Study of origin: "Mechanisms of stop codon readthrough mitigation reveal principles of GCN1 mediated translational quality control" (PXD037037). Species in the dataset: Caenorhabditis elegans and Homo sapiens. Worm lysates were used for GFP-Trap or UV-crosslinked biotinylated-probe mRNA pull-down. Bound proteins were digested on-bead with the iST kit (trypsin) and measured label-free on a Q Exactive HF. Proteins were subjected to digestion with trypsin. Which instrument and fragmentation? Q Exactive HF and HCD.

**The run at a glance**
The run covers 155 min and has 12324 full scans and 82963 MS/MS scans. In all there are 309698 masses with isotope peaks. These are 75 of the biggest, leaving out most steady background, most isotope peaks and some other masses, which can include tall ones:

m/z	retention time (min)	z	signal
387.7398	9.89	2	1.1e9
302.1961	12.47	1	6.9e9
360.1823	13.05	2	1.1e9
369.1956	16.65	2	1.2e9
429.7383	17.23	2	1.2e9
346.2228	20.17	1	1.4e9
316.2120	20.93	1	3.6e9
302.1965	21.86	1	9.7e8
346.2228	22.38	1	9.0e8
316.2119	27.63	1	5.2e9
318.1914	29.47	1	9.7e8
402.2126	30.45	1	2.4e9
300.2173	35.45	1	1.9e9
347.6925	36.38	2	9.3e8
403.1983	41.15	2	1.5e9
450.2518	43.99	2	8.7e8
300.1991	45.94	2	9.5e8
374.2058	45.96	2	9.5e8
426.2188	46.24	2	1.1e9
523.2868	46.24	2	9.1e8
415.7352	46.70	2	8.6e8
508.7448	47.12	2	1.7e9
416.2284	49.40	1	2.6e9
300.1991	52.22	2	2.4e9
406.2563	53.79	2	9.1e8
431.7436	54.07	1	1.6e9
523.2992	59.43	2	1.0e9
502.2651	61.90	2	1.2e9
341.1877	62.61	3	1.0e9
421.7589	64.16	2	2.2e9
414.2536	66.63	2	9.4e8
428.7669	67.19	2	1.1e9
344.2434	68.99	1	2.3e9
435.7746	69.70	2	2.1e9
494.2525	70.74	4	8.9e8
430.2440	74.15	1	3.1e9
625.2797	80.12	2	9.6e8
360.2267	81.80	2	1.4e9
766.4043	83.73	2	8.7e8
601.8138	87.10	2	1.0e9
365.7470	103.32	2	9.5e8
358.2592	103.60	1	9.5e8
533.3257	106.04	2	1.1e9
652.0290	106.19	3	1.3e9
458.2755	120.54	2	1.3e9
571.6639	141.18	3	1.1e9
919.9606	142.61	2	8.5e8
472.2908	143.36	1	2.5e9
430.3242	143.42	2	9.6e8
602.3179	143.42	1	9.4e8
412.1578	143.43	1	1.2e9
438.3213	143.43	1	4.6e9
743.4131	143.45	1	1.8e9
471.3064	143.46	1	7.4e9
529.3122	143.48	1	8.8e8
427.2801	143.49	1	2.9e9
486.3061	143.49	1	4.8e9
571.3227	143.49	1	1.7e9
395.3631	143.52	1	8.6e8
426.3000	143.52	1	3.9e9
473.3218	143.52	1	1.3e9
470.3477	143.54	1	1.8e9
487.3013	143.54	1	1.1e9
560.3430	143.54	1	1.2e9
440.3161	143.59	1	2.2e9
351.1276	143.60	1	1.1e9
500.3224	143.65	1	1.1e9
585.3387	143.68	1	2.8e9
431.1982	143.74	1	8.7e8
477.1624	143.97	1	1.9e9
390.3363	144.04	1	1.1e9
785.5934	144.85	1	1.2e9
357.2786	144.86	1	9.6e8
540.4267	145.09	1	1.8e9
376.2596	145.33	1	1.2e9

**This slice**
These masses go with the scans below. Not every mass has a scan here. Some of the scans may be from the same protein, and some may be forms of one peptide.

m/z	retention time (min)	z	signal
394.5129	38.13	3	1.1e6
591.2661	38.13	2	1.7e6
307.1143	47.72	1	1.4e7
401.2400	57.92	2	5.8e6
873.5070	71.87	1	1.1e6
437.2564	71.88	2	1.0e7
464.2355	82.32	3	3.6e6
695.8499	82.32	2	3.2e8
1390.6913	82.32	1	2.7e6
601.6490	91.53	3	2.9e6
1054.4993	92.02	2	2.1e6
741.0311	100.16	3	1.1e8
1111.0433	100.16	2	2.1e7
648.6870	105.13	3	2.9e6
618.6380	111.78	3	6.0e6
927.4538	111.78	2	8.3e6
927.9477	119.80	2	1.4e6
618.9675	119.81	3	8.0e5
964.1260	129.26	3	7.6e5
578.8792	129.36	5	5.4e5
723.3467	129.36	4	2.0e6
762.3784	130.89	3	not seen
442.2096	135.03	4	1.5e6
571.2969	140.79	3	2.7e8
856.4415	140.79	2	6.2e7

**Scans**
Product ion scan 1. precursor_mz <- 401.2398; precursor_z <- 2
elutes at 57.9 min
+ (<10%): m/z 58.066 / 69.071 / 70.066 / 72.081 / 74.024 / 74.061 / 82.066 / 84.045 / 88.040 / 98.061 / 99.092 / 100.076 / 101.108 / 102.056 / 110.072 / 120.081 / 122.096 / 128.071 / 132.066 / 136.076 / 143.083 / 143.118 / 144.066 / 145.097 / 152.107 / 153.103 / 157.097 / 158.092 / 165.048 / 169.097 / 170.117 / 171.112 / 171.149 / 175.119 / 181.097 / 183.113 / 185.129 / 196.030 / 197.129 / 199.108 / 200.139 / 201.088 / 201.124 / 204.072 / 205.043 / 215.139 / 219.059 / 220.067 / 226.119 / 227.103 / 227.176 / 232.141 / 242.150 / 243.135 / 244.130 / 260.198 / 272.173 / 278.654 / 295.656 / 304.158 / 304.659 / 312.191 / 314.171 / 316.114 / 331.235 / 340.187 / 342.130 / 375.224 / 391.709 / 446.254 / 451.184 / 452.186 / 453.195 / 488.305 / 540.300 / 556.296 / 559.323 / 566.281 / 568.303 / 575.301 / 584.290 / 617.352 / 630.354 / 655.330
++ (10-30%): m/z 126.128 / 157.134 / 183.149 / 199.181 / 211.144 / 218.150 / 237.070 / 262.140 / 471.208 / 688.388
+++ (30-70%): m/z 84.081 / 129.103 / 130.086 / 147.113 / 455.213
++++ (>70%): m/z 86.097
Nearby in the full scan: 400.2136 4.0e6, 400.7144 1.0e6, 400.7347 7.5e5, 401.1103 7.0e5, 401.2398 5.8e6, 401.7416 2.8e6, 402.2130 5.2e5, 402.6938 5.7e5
Best candidate: IAEILDK
Confidence: very high
Protein: Endocytosis protein RME-8 (rme-8, G5ED36)
Ions assigned: imm(E-H2O) = 84.045; imm(K-NH3) = 84.081; imm(L/I) = 86.097; imm(D) = 88.040; imm(K) = 101.108; imm(E) = 102.056; y1-H2O = 129.103; y1-NH3 = 130.086; y1 = 147.113; a2 = 157.134; b2 = 185.129; y2-H2O = 244.130; y2 = 262.140; b3 = 314.171; y3 = 375.224; y4 = 488.305; y5 = 617.352; y6 = 688.388

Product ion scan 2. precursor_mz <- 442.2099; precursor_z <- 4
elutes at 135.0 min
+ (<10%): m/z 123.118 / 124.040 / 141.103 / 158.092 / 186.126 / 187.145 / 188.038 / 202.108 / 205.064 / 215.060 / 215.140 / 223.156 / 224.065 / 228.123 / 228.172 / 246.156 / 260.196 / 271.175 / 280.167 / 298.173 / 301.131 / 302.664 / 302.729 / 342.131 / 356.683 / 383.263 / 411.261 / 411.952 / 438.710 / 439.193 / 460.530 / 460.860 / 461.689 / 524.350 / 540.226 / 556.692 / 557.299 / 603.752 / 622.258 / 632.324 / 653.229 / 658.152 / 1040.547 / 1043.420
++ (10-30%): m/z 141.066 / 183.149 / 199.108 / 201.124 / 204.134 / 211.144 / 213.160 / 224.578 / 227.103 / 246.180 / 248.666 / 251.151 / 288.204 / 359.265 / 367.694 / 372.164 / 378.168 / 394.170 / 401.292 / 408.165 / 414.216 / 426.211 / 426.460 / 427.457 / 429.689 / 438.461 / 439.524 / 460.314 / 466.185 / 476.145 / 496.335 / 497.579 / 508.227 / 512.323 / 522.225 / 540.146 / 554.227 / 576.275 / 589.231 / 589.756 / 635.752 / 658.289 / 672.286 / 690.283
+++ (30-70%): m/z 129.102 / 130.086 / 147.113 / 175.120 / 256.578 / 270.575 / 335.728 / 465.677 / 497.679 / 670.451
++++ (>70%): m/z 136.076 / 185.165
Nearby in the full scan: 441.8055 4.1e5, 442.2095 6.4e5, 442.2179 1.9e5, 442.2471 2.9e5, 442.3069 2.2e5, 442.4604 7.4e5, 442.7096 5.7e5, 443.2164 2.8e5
Best candidate: GM(ox)APELPEDLYHLVK, carrying a calcium ion in place of two protons (+37.947 Da) at an undetermined site
Confidence: high
Protein: Small ribosomal subunit protein uS15 (rps-13, P51404)
Ions assigned: y1-H2O = 129.102; y1-NH3 = 130.086; imm(Y) = 136.076; b2-CH4SO = 141.066; y1 = 147.113; b2 = 205.064; y2-H2O = 228.172; y2 = 246.180; y4²⁺ = 248.666; y3 = 359.265; prec-CH4SO⁴⁺ = 426.211; prec-CH4SO⁴⁺ iso1 = 426.460; b5-CH4SO = 476.145; y12³⁺ = 497.579; b5 = 540.146; y9²⁺ = 557.299; b6-CH4SO = 589.231; b6 = 653.229

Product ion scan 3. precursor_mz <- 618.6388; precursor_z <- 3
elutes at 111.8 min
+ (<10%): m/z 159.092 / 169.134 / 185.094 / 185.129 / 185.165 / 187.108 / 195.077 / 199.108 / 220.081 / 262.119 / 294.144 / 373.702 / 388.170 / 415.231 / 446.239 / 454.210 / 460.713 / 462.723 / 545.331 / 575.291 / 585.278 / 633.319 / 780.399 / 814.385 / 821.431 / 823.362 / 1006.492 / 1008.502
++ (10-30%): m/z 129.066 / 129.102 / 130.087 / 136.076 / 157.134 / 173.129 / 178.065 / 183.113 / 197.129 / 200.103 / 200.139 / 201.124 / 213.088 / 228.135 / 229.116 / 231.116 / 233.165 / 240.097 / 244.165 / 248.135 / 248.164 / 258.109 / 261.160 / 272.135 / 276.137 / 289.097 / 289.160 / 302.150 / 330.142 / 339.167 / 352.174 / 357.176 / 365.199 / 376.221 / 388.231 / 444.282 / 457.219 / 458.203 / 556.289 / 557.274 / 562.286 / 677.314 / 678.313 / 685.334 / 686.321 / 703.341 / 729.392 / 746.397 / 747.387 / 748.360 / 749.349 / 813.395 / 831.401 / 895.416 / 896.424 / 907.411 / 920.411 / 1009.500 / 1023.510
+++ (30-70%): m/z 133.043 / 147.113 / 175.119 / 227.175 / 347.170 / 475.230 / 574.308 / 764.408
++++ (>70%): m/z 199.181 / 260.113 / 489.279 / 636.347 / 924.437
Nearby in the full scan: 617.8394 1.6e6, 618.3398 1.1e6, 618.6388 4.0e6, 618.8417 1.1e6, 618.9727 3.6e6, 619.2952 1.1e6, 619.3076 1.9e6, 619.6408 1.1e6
Best candidate: QFAQVEQVC(cam)QFTVNR
Confidence: very high
Protein: LYSozyme (lys-8, Q09975)
Ions assigned: imm(C(cam)) = 133.043; internal TV-CO = 173.129; y1 = 175.119; internal TV-H2O = 183.113; internal AQ = 200.103; internal QV-CO = 200.139; internal TV = 201.124; internal QV = 228.135; internal EQ-H2O = 240.097; internal EQ = 258.109; y2-NH3 = 272.135; b2 = 276.137; internal C(cam)Q = 289.097; y2 = 289.160; b3-NH3 = 330.142; internal QVE-H2O = 339.167; b3 = 347.170; internal QVE = 357.176; y6-H2O²⁺ = 373.702; y3 = 388.231; internal FAQV = 446.239; y7-NH3²⁺ = 454.210; b4-H2O = 457.219; b4-NH3 = 458.203; y7²⁺ = 462.723; b4 = 475.230; y4 = 489.279; b5-H2O = 556.289; b5-NH3 = 557.274; y5 = 636.347; b6-H2O = 685.334; b6-NH3 = 686.321; b6 = 703.341; y6-H2O = 746.397; y6-NH3 = 747.387; y6 = 764.408; b7-H2O = 813.395; b7 = 831.401; y7-NH3 = 907.411; y7 = 924.437; y8 = 1023.510

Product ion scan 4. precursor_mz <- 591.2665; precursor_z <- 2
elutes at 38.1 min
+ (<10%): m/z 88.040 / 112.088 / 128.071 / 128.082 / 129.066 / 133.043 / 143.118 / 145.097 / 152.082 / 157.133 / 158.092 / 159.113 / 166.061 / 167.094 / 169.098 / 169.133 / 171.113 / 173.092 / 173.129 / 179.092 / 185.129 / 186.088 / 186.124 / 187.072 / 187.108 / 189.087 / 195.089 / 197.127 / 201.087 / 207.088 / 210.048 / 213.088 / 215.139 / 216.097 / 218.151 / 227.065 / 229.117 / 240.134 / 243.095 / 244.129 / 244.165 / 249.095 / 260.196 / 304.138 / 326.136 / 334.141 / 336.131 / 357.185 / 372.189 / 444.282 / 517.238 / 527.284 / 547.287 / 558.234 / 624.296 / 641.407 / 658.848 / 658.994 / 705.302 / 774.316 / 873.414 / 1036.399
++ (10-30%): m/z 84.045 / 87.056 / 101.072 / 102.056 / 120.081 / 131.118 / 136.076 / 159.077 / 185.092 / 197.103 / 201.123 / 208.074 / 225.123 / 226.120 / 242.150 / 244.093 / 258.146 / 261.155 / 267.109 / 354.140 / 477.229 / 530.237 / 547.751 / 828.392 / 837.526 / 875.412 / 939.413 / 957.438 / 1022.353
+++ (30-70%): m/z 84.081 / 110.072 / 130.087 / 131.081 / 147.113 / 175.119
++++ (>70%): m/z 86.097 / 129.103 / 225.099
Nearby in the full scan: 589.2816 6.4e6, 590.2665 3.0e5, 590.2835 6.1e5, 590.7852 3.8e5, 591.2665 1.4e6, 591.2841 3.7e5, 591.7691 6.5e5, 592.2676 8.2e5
Best candidate: SHEGFFSENK
Confidence: very high
Protein: Endocytosis protein RME-8 (rme-8, G5ED36)
Ions assigned: imm(E-H2O) = 84.045; imm(K-NH3) = 84.081; imm(N) = 87.056; imm(E) = 102.056; imm(H) = 110.072; imm(F) = 120.081; y1-H2O = 129.103; y1-NH3 = 130.087; y1 = 147.113; a2 = 197.103; b2-H2O = 207.088; b2 = 225.099; y2-NH3 = 244.129; y2 = 261.155; y5-NH3²⁺ = 304.138; internal EGF = 334.141; b3-H2O = 336.131; b3 = 354.140; y3-H2O = 372.189; y4 = 477.229; a5 = 530.237; y9²⁺ = 547.751; b5 = 558.234; y5 = 624.296; b6 = 705.302; b7-H2O = 774.316; y7 = 828.392; y8-H2O = 939.413; y8 = 957.438

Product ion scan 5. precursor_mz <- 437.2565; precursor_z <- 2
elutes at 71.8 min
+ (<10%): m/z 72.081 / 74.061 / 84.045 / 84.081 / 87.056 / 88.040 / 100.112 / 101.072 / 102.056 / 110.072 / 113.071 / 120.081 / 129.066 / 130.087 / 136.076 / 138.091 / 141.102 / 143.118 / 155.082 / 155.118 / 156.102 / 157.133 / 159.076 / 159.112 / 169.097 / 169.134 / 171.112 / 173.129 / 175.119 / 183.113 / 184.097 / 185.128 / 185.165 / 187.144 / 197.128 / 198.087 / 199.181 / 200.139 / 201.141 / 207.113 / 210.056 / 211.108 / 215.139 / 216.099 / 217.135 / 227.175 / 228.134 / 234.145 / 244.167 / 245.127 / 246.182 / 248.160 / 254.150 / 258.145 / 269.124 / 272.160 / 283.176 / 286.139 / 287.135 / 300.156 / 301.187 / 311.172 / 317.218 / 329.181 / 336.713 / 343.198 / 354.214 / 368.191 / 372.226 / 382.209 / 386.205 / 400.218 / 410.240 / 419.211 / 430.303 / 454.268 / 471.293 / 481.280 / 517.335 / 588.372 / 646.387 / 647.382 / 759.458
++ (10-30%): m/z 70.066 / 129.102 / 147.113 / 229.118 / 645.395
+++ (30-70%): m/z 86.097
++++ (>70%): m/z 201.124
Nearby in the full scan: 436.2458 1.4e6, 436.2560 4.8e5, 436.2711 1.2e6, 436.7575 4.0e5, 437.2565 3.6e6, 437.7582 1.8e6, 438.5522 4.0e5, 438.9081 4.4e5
Best candidate: DLGASIAVK
Confidence: very high
Protein: Bifunctional L-3-cyanoalanine synthase/cysteine synthase (cysl-2, O45679)
Ions assigned: imm(V) = 72.081; imm(K-NH3) = 84.081; imm(L/I) = 86.097; a1 = 88.040; internal GA-CO = 101.072; internal GA = 129.066; y1-H2O = 129.102; y1-NH3 = 130.087; internal LG-CO = 143.118; y1 = 147.113; internal IA-CO = 157.133; internal AS = 159.076; internal LG = 171.112; internal IA = 185.128; internal GAS-H2O = 198.087; a2 = 201.124; b2-H2O = 211.108; internal GAS = 216.099; b2 = 229.118; y2 = 246.182; internal ASI-H2O = 254.150; a3 = 258.145; internal ASI = 272.160; b3 = 286.139; y3 = 317.218; internal LGAS = 329.181; internal ASIA = 343.198; y4 = 430.303; y5 = 517.335; y6 = 588.372; y7 = 645.395

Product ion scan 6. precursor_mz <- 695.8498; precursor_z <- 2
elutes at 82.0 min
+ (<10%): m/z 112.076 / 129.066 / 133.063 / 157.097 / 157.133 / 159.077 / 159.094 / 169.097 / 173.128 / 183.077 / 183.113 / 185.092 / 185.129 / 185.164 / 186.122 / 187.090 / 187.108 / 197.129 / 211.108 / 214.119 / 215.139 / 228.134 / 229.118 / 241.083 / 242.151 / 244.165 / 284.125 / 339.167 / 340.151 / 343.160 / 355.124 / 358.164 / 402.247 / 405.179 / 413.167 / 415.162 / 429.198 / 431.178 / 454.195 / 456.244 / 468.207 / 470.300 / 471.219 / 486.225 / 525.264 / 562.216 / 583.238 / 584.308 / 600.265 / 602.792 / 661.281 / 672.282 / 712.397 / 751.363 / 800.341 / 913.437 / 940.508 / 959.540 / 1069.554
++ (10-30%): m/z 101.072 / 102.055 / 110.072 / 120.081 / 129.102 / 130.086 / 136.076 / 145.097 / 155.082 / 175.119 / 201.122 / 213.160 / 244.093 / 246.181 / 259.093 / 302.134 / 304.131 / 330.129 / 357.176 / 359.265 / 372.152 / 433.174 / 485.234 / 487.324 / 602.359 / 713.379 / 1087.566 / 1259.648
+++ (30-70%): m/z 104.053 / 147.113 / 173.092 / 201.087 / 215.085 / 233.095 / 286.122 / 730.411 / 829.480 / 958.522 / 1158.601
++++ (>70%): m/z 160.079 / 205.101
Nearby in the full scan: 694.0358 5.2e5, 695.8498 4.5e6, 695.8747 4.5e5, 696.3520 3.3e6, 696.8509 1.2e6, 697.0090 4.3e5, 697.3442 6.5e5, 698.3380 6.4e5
Best candidate: MTAEEVQDQIVK
Confidence: very high
Protein: Small ribosomal subunit protein uS15 (rps-13, P51404)
Ions assigned: imm(Q) = 101.072; imm(E) = 102.055; imm(M) = 104.053; y1-H2O = 129.102; y1-NH3 = 130.086; internal TA-CO = 145.097; y1 = 147.113; internal TA-H2O = 155.082; internal TA = 173.092; internal AE-H2O = 183.077; internal IV-CO = 185.164; internal AE = 201.087; internal EV-CO = 201.122; a2 = 205.101; internal EV-H2O = 211.108; internal IV = 213.160; b2-H2O = 215.085; internal VQ = 228.134; internal EV = 229.118; b2 = 233.095; internal EE-H2O = 241.083; internal QI = 242.151; internal QD = 244.093; y2 = 246.181; internal EE = 259.093; internal TAE-H2O = 284.125; b3-H2O = 286.122; internal TAE = 302.134; b3 = 304.131; internal AEE = 330.129; internal EVQ-H2O = 339.167; internal EEV-H2O = 340.151; internal VQD = 343.160; internal EVQ = 357.176; internal EEV = 358.164; y3 = 359.265; internal QDQ = 372.152; a4 = 405.179; b4-H2O = 415.162; internal AEEV = 429.198; internal TAEE = 431.178; b4 = 433.174; internal DQIV = 456.244; y4-NH3 = 470.300; internal VQDQ = 471.219; internal QDQI = 485.234; y4 = 487.324; b5 = 562.216; y5 = 602.359; b6 = 661.281; y6-H2O = 712.397; y6-NH3 = 713.379; y6 = 730.411; y7 = 829.480; y8-H2O = 940.508; y8 = 958.522; y9-H2O = 1069.554; y9 = 1087.566; y10 = 1158.601; y11 = 1259.648

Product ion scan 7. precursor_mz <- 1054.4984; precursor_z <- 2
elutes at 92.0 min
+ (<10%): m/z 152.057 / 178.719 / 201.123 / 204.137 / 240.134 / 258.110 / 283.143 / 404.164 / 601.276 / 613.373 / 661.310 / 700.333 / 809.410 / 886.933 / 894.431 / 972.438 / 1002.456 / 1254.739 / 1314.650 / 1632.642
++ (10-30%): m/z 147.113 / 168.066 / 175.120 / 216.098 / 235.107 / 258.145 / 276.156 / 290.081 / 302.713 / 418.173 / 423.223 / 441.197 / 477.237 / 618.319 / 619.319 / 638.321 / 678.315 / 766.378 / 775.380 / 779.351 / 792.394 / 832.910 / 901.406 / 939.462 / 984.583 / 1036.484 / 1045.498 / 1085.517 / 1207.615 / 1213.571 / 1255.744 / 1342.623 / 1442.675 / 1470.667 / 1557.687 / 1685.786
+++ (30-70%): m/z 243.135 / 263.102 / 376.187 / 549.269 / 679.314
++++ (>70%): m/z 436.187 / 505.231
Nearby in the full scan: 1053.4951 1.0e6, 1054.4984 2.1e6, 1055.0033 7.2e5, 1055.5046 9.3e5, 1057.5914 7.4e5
Best candidate: SQLDDRADALQEGASQFEK
Confidence: very high
Protein: Synaptobrevin-1 (snb-1, O02495)
Ions assigned: y1 = 147.113; b2 = 216.098; internal ADA = 258.110; y2-H2O = 258.145; y2 = 276.156; y3 = 423.223; y5 = 638.321; b13²⁺ = 700.333; y7 = 766.378; y14²⁺ = 775.380; b15²⁺ = 779.351; y15²⁺ = 832.910; b8 = 901.406; b9 = 972.438; y18-NH3²⁺ = 1002.456; prec-H2O²⁺ = 1045.498; b10 = 1085.517; y11 = 1207.615; b11 = 1213.571; b12 = 1342.623; b14 = 1470.667; b15 = 1557.687; b16 = 1685.786

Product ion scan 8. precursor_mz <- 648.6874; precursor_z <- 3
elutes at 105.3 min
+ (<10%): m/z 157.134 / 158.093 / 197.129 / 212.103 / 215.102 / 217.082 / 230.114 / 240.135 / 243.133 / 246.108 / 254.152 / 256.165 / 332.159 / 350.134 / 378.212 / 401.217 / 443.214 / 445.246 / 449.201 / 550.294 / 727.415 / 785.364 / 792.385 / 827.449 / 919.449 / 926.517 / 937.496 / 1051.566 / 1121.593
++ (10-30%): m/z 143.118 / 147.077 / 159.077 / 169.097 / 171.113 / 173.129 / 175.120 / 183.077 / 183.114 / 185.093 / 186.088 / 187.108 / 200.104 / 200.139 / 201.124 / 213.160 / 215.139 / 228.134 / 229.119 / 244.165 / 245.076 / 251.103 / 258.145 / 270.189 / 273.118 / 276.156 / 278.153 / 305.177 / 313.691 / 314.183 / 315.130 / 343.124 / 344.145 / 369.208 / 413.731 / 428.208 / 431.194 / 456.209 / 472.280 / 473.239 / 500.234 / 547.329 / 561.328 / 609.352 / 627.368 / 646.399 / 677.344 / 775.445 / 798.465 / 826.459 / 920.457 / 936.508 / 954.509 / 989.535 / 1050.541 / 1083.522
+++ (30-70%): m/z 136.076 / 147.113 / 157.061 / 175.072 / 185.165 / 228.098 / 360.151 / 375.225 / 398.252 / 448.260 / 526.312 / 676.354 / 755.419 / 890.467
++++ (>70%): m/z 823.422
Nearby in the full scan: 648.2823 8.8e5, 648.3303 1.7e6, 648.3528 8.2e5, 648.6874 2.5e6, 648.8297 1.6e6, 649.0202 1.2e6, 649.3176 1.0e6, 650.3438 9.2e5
Best candidate: RLQQTQAQVDEVVGIMK isolated at M+1
Confidence: very high
Protein: Synaptobrevin-1 (snb-1, O02495)
Ions assigned: y1 = 147.113; internal VVG = 256.165; y2 = 278.153; b5-H2O²⁺ = 305.177; b5²⁺ = 314.183; internal VDE = 344.145; b6-H2O²⁺ = 369.208; b6²⁺ = 378.212; b3 = 398.252; b7²⁺ = 413.731; internal VDEV = 443.214; y4 = 448.260; b4 = 526.312; y5 = 547.329; y10-H2O²⁺ = 550.294; b5-H2O = 609.352; y6 = 646.399; b6 = 755.419; y7 = 775.445; a7 = 798.465; b7 = 826.459; y8 = 890.467; a8 = 926.517; b8-H2O = 936.508; b8-NH3 = 937.496; b8 = 954.509; y9 = 989.535

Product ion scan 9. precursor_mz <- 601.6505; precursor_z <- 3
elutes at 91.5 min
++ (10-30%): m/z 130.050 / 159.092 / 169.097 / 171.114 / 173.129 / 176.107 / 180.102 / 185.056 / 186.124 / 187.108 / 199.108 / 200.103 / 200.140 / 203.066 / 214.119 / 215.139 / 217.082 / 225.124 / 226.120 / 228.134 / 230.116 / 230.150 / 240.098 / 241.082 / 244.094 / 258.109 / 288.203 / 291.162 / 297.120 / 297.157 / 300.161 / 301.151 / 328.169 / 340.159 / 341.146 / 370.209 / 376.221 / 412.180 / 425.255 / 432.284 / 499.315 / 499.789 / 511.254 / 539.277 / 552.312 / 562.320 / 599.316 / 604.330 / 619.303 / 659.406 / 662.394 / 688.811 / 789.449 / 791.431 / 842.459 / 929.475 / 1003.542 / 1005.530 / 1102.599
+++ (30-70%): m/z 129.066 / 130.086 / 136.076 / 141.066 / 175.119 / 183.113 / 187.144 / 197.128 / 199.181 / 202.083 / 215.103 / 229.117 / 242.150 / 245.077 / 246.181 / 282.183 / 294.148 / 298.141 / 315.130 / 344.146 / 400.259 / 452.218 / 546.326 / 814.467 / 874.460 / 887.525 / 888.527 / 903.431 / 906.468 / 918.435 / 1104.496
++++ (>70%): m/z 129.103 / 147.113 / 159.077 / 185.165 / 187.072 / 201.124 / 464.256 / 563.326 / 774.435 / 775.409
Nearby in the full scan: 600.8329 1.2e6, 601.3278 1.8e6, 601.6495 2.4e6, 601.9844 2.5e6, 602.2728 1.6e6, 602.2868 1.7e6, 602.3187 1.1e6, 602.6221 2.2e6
Best candidate: LQQTQAQVDEVVGIM(ox)K
Confidence: very high
Protein: Synaptobrevin-1 (snb-1, O02495)
Ions assigned: y1-H2O = 129.103; y1-NH3 = 130.086; y1 = 147.113; b2-NH3 = 225.124; y2-CH4SO = 230.150; b2 = 242.150; y2 = 294.148; b3 = 370.209; y4-CH4SO = 400.259; y4 = 464.256; y5 = 563.326; b5 = 599.316; y6 = 662.394; y7 = 791.431; y8-CH4SO = 842.459; y8 = 906.468; y9 = 1005.530

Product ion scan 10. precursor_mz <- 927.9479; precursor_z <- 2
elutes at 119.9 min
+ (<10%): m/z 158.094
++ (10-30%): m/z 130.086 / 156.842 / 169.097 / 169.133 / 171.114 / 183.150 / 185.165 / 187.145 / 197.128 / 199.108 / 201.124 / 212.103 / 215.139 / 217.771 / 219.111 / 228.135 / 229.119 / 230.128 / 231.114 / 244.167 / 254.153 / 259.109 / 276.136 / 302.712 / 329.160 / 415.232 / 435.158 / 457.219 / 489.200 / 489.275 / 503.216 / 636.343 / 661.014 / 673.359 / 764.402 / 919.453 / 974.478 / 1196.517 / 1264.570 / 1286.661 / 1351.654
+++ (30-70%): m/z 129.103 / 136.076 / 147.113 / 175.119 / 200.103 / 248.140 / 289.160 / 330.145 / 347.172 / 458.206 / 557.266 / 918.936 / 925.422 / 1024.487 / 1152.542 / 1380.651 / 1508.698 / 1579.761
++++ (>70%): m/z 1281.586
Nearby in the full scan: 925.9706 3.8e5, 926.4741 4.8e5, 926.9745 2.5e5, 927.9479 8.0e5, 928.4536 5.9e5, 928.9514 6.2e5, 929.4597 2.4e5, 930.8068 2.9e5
Against scan 3, the neutral mass is about 0.99 Da heavier. Shared peaks include that scan's b2, b3, y1, y2, y4 and y5. Shifted by that mass: scan 3's y7 to 925.422, y8 to 1024.487.
Best candidate: QFAQVEQVC(cam)Q(deam)FTVNR
Confidence: very high
Protein: LYSozyme (lys-8, Q09975)
Ions assigned: y1-NH3 = 158.094; y1 = 175.119; internal AQ = 200.103; internal TV = 201.124; internal FA = 219.111; internal QV = 228.135; internal VE = 229.119; a2 = 248.140; b2-NH3 = 259.109; b2 = 276.136; y2 = 289.160; b3-H2O = 329.160; b3-NH3 = 330.145; b3 = 347.172; b4-H2O = 457.219; b4-NH3 = 458.206; y4 = 489.275; b5-NH3 = 557.266; y5 = 636.343; prec-H2O²⁺ = 918.936; y7 = 925.422; y8 = 1024.487; y9 = 1152.542; y10-NH3 = 1264.570; y10 = 1281.586; y11 = 1380.651; y12 = 1508.698; y13 = 1579.761

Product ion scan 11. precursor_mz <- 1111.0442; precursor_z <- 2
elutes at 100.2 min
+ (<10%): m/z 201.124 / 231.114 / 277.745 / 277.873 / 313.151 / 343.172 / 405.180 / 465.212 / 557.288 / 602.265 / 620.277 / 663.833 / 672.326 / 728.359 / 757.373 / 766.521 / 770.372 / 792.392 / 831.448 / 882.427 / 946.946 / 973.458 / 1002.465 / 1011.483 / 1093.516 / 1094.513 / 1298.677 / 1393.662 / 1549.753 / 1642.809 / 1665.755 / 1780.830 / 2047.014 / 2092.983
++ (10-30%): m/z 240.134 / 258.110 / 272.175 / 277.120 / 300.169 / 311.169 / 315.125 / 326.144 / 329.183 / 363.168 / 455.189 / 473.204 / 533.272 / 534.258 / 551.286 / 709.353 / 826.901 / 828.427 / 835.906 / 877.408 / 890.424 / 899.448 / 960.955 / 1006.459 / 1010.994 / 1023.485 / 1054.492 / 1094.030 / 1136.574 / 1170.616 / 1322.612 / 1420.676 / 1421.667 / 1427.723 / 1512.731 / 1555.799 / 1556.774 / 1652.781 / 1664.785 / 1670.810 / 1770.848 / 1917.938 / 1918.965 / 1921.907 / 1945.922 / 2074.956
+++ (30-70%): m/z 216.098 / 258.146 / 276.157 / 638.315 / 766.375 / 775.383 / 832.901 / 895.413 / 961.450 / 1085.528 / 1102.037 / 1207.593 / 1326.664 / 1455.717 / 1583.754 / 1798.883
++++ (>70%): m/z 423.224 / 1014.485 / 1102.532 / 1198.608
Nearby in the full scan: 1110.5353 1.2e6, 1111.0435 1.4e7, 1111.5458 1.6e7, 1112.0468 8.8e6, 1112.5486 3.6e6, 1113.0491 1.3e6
Compared with scan 7, this peptide measures about 113.09 Da heavier. Recurring here: scan 7's y2, y3, y5, y7, y11, y14²⁺ and y15²⁺. Shifted by that mass: that scan's b2 to 329.183 (b3 here), b8 to 1014.485 (b9 here), b9 to 1085.528 (b10 here), b10 to 1198.608 (b11 here), b11 to 1326.664 (b12 here).
Best candidate: LSQLDDRADALQEGASQFEK
Confidence: very high
Protein: Synaptobrevin-1 (snb-1, O02495)
Ions assigned: b2 = 201.124; internal SQ = 216.098; internal QE = 258.110; y2-H2O = 258.146; y2 = 276.157; internal FE = 277.120; b3-H2O = 311.169; b3 = 329.183; internal DRA = 343.172; internal SQF = 363.168; internal QFE = 405.180; y3 = 423.224; y4-H2O = 533.272; y4-NH3 = 534.258; y4 = 551.286; b5 = 557.288; y5 = 638.315; b12²⁺ = 663.833; b6 = 672.326; y6 = 709.353; b13²⁺ = 728.359; y7 = 766.375; y14²⁺ = 775.383; b15²⁺ = 792.392; b16-H2O²⁺ = 826.901; b7 = 828.427; y15²⁺ = 832.901; b16²⁺ = 835.906; y8-H2O = 877.408; b8-NH3 = 882.427; y16²⁺ = 890.424; y8 = 895.413; b8 = 899.448; y17²⁺ = 946.946; b18²⁺ = 973.458; y18-NH3²⁺ = 1002.465; y9-NH3 = 1006.459; y18²⁺ = 1010.994; b9 = 1014.485; y9 = 1023.485; y19²⁺ = 1054.492; b10 = 1085.528; prec-H2O²⁺ = 1102.037; prec-NH3²⁺ = 1102.532; y10 = 1136.574; a11 = 1170.616; b11 = 1198.608; y11 = 1207.593; a12 = 1298.677; y12 = 1322.612; b12 = 1326.664; y13 = 1393.662; a13 = 1427.723; b13 = 1455.717; b14 = 1512.731; y14 = 1549.753; b15 = 1583.754; a16 = 1642.809; b16-H2O = 1652.781; y15 = 1664.785; b16 = 1670.810; b17-H2O = 1780.830; b17 = 1798.883; a18 = 1917.938; b18 = 1945.922; b19 = 2074.956

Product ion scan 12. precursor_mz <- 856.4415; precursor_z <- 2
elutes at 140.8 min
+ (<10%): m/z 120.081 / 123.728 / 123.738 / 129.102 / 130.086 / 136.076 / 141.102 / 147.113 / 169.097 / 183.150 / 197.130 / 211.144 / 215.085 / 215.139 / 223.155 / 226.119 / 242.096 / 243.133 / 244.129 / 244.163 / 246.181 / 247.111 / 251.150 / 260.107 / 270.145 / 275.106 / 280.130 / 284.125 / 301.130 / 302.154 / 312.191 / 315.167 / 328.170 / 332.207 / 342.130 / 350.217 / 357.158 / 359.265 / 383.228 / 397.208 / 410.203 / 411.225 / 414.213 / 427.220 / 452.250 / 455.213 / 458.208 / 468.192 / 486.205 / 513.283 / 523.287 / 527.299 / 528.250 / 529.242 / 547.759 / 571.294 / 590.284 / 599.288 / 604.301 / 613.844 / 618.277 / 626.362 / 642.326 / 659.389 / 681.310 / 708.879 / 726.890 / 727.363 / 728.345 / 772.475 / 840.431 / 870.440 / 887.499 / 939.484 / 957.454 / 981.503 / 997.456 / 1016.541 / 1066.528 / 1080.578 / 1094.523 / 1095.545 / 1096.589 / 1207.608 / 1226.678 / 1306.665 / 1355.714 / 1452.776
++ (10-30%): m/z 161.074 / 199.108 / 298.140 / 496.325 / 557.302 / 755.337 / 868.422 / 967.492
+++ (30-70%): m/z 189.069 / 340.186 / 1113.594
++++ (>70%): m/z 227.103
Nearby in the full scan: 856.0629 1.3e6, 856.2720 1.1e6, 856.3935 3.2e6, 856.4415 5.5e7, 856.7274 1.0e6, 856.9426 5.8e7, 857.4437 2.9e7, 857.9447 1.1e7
Compared with scan 2, the neutral mass is about 53.94 Da lighter. Recurring here: scan 2's y1, y2, y3 and y9²⁺. Shifted by that mass: scan 2's b5 to 486.205, b6 to 599.288.
Best candidate: GMAPELPEDLYHLVK
Confidence: very high
Protein: Small ribosomal subunit protein uS15 (rps-13, P51404)
Ions assigned: y1-H2O = 129.102; y1-NH3 = 130.086; imm(Y) = 136.076; y1 = 147.113; a2 = 161.074; b2 = 189.069; b3-H2O = 242.096; y2 = 246.181; b3 = 260.107; internal APE-H2O = 280.130; internal APE = 298.140; internal PEL = 340.186; internal PED = 342.130; internal HLV = 350.217; b4 = 357.158; y3 = 359.265; internal APEL = 411.225; internal LYH = 414.213; internal LPED = 455.213; a5 = 458.208; b5-H2O = 468.192; b5 = 486.205; y4 = 496.325; internal YHLV = 513.283; internal LYHL = 527.299; internal DLYH = 529.242; y9²⁺ = 557.302; a6 = 571.294; b6 = 599.288; y10²⁺ = 613.844; internal PEDLY = 618.277; y5 = 659.389; internal PELPED = 681.310; y12²⁺ = 726.890; internal PEDLYH = 755.337; y6 = 772.475; y7 = 887.499; y8 = 1016.541; y9 = 1113.594; y10 = 1226.678; y11 = 1355.714; y12 = 1452.776

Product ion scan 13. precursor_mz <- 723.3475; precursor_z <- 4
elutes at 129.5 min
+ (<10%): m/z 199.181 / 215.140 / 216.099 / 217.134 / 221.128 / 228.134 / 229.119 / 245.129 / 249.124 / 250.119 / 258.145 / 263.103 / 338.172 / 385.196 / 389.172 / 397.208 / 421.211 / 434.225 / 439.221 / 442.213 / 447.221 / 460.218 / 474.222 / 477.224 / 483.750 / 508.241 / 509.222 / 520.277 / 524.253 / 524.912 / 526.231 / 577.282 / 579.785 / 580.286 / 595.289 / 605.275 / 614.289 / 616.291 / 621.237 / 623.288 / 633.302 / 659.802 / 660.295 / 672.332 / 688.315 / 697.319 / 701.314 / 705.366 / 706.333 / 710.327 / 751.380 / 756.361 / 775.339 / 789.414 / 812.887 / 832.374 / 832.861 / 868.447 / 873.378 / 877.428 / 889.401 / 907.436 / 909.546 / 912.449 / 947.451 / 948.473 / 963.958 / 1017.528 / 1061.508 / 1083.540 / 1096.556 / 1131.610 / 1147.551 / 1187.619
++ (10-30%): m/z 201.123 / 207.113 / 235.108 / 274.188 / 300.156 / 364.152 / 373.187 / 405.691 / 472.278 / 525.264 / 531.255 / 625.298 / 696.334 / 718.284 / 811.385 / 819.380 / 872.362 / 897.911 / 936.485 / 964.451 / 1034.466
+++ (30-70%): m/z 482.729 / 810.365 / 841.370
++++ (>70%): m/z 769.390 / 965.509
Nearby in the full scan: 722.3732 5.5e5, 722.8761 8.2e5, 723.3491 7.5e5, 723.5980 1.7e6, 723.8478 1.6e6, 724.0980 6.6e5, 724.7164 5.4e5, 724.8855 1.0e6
Best candidate: GHGHHVANPGPPC(cam)TFDLMPVPFQSYK
Confidence: very high
Protein: Deltamethrin resistance protein prag01 domain-containing protein (CELE_F23H11.5, O01917)
Ions assigned: internal DL-CO = 201.123; internal QS = 216.099; internal PF-CO = 217.134; internal TF-CO = 221.128; internal DL = 229.119; internal FD-CO = 235.108; internal PF = 245.129; internal TF = 249.124; internal FD = 263.103; internal TFD = 364.152; internal PFQ = 373.187; y6²⁺ = 385.196; b4 = 389.172; y3 = 397.208; b8²⁺ = 405.691; internal PFQS = 460.218; b10-NH3²⁺ = 474.222; b10²⁺ = 482.729; y4-NH3 = 508.241; internal PGPPC(cam) = 509.222; y4 = 525.264; b5 = 526.231; b11²⁺ = 531.255; b12²⁺ = 579.785; b12²⁺ iso1 = 580.286; internal PC(cam)TFD = 621.237; internal PFQSY = 623.288; b6 = 625.298; b13²⁺ = 659.802; y5 = 672.332; b7 = 696.334; b14-H2O²⁺ = 701.314; b14²⁺ = 710.327; internal PPC(cam)TFD = 718.284; y6-H2O = 751.380; y6 = 769.390; b15-NH3²⁺ = 775.339; b8 = 810.365; b16-H2O²⁺ = 832.374; b16-NH3²⁺ = 832.861; b16²⁺ = 841.370; y7 = 868.447; b9-H2O = 889.401; b17²⁺ = 897.911; b9 = 907.436; y8-NH3 = 948.473; y16²⁺ = 963.958; b10 = 964.451; y8 = 965.509; b11 = 1061.508; y9 = 1096.556

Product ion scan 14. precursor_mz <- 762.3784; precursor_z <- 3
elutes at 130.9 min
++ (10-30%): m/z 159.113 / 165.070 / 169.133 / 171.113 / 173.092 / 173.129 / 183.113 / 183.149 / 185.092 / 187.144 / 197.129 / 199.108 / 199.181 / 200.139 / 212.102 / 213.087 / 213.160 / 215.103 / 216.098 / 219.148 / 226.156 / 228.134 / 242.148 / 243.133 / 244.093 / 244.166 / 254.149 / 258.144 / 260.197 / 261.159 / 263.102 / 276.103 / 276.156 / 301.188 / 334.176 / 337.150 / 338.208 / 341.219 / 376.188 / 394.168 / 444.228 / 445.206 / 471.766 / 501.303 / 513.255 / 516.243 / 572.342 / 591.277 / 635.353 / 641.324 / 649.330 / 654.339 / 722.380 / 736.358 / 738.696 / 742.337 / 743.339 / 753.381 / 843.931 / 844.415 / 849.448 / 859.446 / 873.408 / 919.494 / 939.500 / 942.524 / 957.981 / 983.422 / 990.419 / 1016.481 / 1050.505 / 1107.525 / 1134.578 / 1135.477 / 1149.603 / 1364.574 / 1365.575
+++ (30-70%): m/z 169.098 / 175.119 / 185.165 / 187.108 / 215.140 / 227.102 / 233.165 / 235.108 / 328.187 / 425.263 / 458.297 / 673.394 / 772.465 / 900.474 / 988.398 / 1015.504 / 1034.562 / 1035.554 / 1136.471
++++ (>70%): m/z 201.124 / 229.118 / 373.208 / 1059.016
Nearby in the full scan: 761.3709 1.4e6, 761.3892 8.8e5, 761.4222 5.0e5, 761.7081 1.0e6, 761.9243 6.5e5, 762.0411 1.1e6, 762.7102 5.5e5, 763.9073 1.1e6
Best candidate: APSDDLFDRLDTATLNDHLR
Confidence: very high
Protein: DNA topoisomerase 1 (top-1, O17966)
Ions assigned: b2 = 169.098; y1 = 175.119; a3 = 228.134; y3 = 425.263; y5 = 654.339; y19³⁺ = 738.696; y14²⁺ = 843.931; b16²⁺ = 873.408; y15²⁺ = 900.474; y8 = 939.500; y16²⁺ = 957.981; y17²⁺ = 1015.504; y18-NH3²⁺ = 1050.505; y18²⁺ = 1059.016; y19²⁺ = 1107.525

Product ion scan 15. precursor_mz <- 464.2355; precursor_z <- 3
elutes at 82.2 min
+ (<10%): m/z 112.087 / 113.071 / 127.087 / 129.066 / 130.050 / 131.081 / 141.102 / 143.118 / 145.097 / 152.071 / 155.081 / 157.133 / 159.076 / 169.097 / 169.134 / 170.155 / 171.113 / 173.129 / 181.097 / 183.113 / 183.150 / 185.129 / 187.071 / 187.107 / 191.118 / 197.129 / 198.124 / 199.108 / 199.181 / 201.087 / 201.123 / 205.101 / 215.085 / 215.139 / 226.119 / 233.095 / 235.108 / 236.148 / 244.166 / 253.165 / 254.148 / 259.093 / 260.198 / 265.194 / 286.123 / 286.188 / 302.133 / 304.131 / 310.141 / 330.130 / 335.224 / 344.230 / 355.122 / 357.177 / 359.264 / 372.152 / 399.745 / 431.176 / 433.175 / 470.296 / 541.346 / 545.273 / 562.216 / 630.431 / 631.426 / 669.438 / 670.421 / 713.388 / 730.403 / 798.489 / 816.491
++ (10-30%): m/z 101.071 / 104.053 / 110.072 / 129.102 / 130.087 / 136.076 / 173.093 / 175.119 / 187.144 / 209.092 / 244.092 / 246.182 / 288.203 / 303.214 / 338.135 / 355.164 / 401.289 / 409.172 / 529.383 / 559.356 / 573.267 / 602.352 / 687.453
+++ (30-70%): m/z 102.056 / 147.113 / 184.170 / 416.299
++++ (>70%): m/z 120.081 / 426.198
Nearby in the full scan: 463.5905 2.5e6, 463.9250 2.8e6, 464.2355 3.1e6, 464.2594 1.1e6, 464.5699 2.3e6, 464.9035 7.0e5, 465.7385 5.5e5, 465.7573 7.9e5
Same neutral mass as scan 6, at another charge and at about the same time. Recurring here: scan 6's b3, b4, b5, y1, y2, y3, y5 and y6.
Best candidate: MTAEEVQDQIVK
Confidence: high
Protein: Small ribosomal subunit protein uS15 (rps-13, P51404)
Ions assigned: imm(Q) = 101.071; imm(E) = 102.056; imm(M) = 104.053; y1-H2O = 129.102; y1-NH3 = 130.087; y1 = 147.113; a2 = 205.101; b2-H2O = 215.085; b2 = 233.095; y4²⁺ = 244.166; y2 = 246.182; b3-H2O = 286.123; b3 = 304.131; y3 = 359.264; b4 = 433.175; y4-NH3 = 470.296; b5 = 562.216; y5 = 602.352; y6-NH3 = 713.388; y6 = 730.403

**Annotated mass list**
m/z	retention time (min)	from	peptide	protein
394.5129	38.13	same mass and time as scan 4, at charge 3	SHEGFFSENK	rme-8
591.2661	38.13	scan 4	SHEGFFSENK	rme-8
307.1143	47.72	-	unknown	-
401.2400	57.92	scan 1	IAEILDK	rme-8
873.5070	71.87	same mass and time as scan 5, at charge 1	DLGASIAVK	cysl-2
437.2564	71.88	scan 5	DLGASIAVK	cysl-2
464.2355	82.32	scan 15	MTAEEVQDQIVK	rps-13
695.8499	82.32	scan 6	MTAEEVQDQIVK	rps-13
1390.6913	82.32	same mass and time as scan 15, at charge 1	MTAEEVQDQIVK	rps-13
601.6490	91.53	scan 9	LQQTQAQVDEVVGIM(ox)K	snb-1
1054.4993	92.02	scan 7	SQLDDRADALQEGASQFEK	snb-1
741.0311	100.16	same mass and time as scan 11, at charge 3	LSQLDDRADALQEGASQFEK	snb-1
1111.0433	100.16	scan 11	LSQLDDRADALQEGASQFEK	snb-1
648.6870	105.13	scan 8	RLQQTQAQVDEVVGIMK isolated at M+1	snb-1
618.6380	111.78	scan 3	QFAQVEQVC(cam)QFTVNR	lys-8
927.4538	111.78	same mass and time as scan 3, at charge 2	QFAQVEQVC(cam)QFTVNR	lys-8
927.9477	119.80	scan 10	QFAQVEQVC(cam)Q(deam)FTVNR	lys-8
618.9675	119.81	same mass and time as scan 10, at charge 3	QFAQVEQVC(cam)Q(deam)FTVNR	lys-8
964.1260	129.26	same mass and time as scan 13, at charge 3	GHGHHVANPGPPC(cam)TFDLMPVPFQSYK	Deltamethrin resistance protein prag01 domain-containing protein (O01917)
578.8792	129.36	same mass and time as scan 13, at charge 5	GHGHHVANPGPPC(cam)TFDLMPVPFQSYK	Deltamethrin resistance protein prag01 domain-containing protein (O01917)
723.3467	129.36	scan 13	GHGHHVANPGPPC(cam)TFDLMPVPFQSYK	Deltamethrin resistance protein prag01 domain-containing protein (O01917)
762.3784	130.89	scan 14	APSDDLFDRLDTATLNDHLR	top-1
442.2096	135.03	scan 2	GM(ox)APELPEDLYHLVK with a calcium ion in place of two protons (+37.947 Da) (unlocalised)	rps-13
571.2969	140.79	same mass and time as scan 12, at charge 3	GMAPELPEDLYHLVK	rps-13
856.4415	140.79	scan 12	GMAPELPEDLYHLVK	rps-13

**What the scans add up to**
- Scans 1 and 4: 2 peptides of Endocytosis protein RME-8 (rme-8, G5ED36). These scans cover residues 395-404 and 2210-2216 of its 2279 residues.
- Scans 2, 6, 12 and 15: 2 peptides of Small ribosomal subunit protein uS15 (rps-13, P51404). These scans cover residues 28-39 and 79-93 of its 151 residues.
- Scans 7, 8, 9 and 11: 4 peptides of Synaptobrevin-1 (snb-1, O02495). These scans cover residues 23-39 and 52-71 of its 109 residues.